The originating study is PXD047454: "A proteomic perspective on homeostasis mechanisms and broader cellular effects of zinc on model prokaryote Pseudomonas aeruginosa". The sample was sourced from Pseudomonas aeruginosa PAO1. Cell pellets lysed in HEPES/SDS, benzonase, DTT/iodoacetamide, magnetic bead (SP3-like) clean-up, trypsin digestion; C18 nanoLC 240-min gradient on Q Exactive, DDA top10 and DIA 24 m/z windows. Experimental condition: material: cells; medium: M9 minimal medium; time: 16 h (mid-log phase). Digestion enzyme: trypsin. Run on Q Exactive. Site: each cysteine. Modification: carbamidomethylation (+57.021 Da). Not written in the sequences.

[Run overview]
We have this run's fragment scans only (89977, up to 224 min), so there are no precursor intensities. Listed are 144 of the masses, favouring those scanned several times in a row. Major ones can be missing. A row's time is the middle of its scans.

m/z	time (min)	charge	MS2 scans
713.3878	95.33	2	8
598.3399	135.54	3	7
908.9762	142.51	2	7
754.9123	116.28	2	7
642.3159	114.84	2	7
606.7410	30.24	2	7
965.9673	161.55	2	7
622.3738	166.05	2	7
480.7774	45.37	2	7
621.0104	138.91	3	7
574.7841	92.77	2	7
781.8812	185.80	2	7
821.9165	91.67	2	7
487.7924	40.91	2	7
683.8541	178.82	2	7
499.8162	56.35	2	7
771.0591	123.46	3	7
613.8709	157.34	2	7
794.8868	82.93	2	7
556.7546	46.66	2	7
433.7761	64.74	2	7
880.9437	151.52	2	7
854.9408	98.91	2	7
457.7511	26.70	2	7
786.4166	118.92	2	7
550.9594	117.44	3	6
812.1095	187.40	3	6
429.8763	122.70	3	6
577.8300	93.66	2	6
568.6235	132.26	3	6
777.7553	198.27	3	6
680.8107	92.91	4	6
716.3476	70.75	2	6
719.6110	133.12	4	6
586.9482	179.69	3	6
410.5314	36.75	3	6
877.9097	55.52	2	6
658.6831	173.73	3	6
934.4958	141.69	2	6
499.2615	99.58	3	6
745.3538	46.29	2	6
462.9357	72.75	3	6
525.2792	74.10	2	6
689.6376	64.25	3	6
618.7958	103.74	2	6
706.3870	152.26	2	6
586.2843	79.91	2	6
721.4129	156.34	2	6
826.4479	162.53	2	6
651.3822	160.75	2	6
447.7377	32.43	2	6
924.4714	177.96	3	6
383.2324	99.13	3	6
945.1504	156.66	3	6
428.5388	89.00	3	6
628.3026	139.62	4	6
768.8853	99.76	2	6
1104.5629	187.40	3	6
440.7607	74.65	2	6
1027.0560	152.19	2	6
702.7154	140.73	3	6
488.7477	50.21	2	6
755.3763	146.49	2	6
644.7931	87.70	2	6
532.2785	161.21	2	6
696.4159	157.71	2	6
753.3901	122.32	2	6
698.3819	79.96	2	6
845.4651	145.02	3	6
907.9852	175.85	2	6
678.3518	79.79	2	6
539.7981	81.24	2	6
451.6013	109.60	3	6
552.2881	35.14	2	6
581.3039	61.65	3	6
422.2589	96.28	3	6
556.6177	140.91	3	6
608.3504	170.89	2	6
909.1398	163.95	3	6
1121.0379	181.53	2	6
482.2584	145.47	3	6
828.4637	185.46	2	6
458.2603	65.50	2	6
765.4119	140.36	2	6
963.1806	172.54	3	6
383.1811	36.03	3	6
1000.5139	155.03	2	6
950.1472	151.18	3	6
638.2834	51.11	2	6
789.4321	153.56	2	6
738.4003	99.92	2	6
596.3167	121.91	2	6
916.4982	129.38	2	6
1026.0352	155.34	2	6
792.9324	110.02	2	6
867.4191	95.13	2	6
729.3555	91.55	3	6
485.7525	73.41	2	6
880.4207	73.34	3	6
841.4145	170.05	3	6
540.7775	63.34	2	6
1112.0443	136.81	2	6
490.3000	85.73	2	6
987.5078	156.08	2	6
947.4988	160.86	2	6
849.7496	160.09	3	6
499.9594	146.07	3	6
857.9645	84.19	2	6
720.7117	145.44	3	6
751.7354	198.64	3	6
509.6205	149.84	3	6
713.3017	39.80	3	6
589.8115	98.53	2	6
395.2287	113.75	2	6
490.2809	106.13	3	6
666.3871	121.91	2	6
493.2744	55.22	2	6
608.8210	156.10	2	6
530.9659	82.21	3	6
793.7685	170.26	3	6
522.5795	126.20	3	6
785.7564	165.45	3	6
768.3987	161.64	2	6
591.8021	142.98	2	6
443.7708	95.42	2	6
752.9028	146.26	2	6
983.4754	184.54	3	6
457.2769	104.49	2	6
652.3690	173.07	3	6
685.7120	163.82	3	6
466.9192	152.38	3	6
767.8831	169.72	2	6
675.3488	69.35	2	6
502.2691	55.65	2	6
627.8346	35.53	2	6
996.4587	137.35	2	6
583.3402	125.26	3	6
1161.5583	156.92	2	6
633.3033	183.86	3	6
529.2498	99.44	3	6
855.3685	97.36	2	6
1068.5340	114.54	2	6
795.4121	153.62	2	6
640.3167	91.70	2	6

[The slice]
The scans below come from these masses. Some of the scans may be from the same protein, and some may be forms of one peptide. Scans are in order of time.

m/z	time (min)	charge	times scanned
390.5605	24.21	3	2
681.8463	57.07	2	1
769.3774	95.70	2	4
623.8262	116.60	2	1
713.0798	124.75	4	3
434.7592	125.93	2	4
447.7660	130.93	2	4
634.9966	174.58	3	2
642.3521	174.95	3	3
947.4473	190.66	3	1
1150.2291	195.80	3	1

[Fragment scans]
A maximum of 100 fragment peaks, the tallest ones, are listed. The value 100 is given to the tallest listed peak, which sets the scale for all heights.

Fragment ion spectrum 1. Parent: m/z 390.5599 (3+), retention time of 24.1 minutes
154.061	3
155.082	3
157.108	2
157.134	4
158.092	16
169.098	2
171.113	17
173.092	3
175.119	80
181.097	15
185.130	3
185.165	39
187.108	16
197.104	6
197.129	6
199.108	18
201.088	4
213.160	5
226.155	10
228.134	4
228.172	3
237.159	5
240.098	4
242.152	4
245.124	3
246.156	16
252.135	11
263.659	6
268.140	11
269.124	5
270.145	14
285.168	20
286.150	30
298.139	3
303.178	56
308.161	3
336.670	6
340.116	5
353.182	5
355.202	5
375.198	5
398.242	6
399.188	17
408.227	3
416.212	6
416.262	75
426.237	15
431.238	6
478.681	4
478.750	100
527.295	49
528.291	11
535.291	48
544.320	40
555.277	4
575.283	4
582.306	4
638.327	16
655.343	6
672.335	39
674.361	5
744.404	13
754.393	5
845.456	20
Rank 1: VKPTAEQIQR
P(correct): 99%
Protein: Methyl-accepting chemotaxis protein Aer (aer, Q9I3F6)
Matched peaks: 157.108 (y1-H2O), 158.092 (y1-NH3), 175.119 (y1), 228.172 (b2), 252.135 (internal-PTA-H2O), 270.145 (internal-PTA), 285.168 (y2-H2O), 286.150 (y2-NH3), 303.178 (y2), 398.242 (internal-KPTA), 399.188 (internal-PTAE), 416.262 (y3), 527.295 (y4-NH3), 544.320 (y4), 655.343 (y5-H2O), 744.404 (y6), 845.456 (y7)

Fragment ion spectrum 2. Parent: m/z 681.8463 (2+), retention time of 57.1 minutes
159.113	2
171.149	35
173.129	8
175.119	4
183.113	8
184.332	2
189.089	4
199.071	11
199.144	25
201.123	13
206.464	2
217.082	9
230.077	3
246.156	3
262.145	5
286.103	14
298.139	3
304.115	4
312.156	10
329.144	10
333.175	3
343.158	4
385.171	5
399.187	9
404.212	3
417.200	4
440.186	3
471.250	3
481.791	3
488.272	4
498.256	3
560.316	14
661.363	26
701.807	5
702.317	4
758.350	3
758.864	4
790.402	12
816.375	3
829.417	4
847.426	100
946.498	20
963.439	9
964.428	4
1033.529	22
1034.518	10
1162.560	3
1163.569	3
Rank 1: LSESVGETGAAVSR
P(correct): 99%
Protein: Methyl-accepting chemotaxis protein Aer (aer, Q9I3F6)
Matched peaks: 173.129 (a2), 175.119 (y1), 183.113 (b2-H2O), 189.089 (internal-SE-CO), 199.071 (internal-SE-H2O), 201.123 (b2), 217.082 (internal-SE), 286.103 (internal-SES-H2O), 304.115 (internal-SES), 312.156 (b3-H2O), 399.187 (b4-H2O), 417.200 (b4), 498.256 (b5-H2O), 560.316 (y6), 661.363 (y7), 702.317 (b7), 790.402 (y8), 829.417 (y9-H2O), 847.426 (y9), 946.498 (y10), 1033.529 (y11), 1162.560 (y12), 1163.569 (y12 isotope)

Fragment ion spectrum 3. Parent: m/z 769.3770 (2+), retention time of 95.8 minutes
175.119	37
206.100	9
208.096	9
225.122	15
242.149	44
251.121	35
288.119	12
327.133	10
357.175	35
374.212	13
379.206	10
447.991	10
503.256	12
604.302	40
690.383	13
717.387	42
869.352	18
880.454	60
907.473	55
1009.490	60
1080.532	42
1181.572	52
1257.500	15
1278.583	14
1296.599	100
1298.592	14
Rank 1: LQDTAEYLTEQAR
P(correct): 99%
Protein: Methyl-accepting chemotaxis protein Aer (aer, Q9I3F6)
Matched peaks: 175.119 (y1), 225.122 (b2-NH3), 242.149 (b2), 288.119 (internal-DTA), 357.175 (b3), 374.212 (y3), 503.256 (y4), 604.302 (y5), 717.387 (y6), 880.454 (y7), 1009.490 (y8), 1080.532 (y9), 1181.572 (y10), 1278.583 (y11-H2O), 1296.599 (y11)

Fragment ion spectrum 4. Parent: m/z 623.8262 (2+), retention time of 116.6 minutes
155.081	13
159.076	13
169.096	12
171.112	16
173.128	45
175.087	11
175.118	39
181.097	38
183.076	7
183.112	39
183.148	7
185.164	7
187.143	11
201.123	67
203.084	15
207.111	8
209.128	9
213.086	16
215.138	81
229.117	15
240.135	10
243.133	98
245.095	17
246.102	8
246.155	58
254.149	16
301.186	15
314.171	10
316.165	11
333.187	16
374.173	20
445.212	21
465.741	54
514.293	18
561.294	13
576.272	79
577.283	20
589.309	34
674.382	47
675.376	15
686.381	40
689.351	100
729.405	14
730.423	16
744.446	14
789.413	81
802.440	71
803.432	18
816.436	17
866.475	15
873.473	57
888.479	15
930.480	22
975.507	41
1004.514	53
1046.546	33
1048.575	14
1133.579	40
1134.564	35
Rank 1: LEMAILSQDAR
P(correct): 99%
Protein: Methyl-accepting chemotaxis protein Aer (aer, Q9I3F6)
Matched peaks: 173.128 (internal-LS-CO), 175.118 (y1), 183.112 (internal-LS-H2O), 201.123 (internal-LS), 203.084 (internal-MA), 215.138 (a2), 243.133 (b2), 246.155 (y2), 316.165 (internal-MAI), 374.173 (b3), 445.212 (b4), 576.272 (y5), 689.351 (y6), 802.440 (y7), 873.473 (y8), 1004.514 (y9)

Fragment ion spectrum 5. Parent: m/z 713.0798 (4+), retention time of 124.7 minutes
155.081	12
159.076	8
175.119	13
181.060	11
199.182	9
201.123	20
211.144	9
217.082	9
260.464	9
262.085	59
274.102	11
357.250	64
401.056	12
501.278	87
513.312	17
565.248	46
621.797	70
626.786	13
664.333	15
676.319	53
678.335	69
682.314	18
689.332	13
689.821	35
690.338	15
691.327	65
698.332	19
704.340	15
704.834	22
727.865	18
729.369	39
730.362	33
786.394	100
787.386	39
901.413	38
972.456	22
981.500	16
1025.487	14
Rank 1: not identified

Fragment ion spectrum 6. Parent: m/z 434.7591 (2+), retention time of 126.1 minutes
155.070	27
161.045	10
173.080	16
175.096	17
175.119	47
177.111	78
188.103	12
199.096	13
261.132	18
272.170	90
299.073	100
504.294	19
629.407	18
Rank 1: RAQLGAPR
P(correct): 90%
Protein: Uncharacterized protein (IPC1295_30020, A0A7M2ZLR7)
Matched peaks: 175.119 (y1), 272.170 (y2)

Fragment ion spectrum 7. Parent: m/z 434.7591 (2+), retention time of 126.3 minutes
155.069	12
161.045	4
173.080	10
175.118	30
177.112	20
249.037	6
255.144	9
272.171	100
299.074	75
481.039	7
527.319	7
Rank 1: RAQLGAPR
P(correct): 90%
Protein: Uncharacterized protein (IPC1295_30020, A0A7M2ZLR7)
Matched peaks: 175.118 (y1), 255.144 (y2-NH3), 272.171 (y2)

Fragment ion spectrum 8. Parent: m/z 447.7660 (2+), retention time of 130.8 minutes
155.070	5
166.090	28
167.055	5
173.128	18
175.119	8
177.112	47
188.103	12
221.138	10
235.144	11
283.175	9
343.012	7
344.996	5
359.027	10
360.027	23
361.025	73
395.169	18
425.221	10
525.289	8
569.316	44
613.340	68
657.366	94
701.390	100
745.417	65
Rank 1: not identified

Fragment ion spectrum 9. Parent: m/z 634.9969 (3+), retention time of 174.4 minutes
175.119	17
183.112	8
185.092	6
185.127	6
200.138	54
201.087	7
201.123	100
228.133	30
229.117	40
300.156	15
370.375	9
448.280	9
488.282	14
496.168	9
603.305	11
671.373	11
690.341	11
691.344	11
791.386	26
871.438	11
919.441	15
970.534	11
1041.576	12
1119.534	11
Rank 1: NISTIAALAEQTSDEALR
P(correct): 99%
Protein: Methyl-accepting chemotaxis protein Aer (aer, Q9I3F6)
Matched peaks: 175.119 (y1), 183.112 (internal-IS-H2O), 185.127 (internal-IA), 200.138 (a2), 201.087 (internal-AE), 201.123 (internal-IS), 228.133 (b2), 488.282 (y4), 603.305 (y5), 671.373 (b7), 690.341 (y6), 791.386 (y7), 919.441 (y8), 1119.534 (y10)

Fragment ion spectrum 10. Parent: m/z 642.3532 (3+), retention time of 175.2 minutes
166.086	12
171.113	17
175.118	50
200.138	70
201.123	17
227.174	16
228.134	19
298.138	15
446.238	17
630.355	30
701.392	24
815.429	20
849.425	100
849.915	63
Rank 1: GIADQTNLLALNAAIEAAR
P(correct): 90%
Protein: Methyl-accepting chemotaxis protein Aer (aer, Q9I3F6)
Matched peaks: 171.113 (b2), 175.118 (y1), 446.238 (y4), 630.355 (y6), 701.392 (y7), 815.429 (y8)

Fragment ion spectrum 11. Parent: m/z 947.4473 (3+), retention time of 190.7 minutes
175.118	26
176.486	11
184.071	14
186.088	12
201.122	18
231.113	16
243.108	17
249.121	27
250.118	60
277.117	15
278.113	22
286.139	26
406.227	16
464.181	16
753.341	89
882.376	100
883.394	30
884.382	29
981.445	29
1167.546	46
Rank 1: unidentified

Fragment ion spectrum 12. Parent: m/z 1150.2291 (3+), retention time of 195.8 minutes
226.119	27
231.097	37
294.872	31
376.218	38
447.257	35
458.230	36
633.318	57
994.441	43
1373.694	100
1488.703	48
Rank 1: AETEQVATAVNEMAATTQEVANNVQLTADATQK as its M+1 isotope
P(correct): 55%
Protein: Methyl-accepting chemotaxis protein Aer (aer, Q9I3F6), if the peptide is right
Matched peaks: 231.097 (internal-ET), 376.218 (y3), 447.257 (y4), 633.318 (y6), 1373.694 (y13)

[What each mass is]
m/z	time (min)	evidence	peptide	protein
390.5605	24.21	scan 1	VKPTAEQIQR	aer
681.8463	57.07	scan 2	LSESVGETGAAVSR	aer
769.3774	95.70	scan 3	LQDTAEYLTEQAR	aer
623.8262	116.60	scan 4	LEMAILSQDAR	aer
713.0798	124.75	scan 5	no label	-
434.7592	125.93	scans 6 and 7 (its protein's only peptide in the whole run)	RAQLGAPR	Uncharacterized protein (A0A7M2ZLR7) (rests on one peptide)
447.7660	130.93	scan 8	no label	-
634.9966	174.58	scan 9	NISTIAALAEQTSDEALR	aer
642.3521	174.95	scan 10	GIADQTNLLALNAAIEAAR	aer
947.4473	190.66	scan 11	no label	-
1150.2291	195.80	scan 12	AETEQVATAVNEMAATTQEVANNVQLTADATQK as its M+1 isotope (uncertain)	aer, if the peptide is right

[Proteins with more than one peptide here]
- Scans 1, 2, 3, 4, 9 and 10: 6 peptides of Methyl-accepting chemotaxis protein Aer (aer, Q9I3F6). These scans cover residues 116-125, 228-238, 246-258, 330-343, 360-378 and 480-497 of its 521 residues. Scan 12 may belong here too.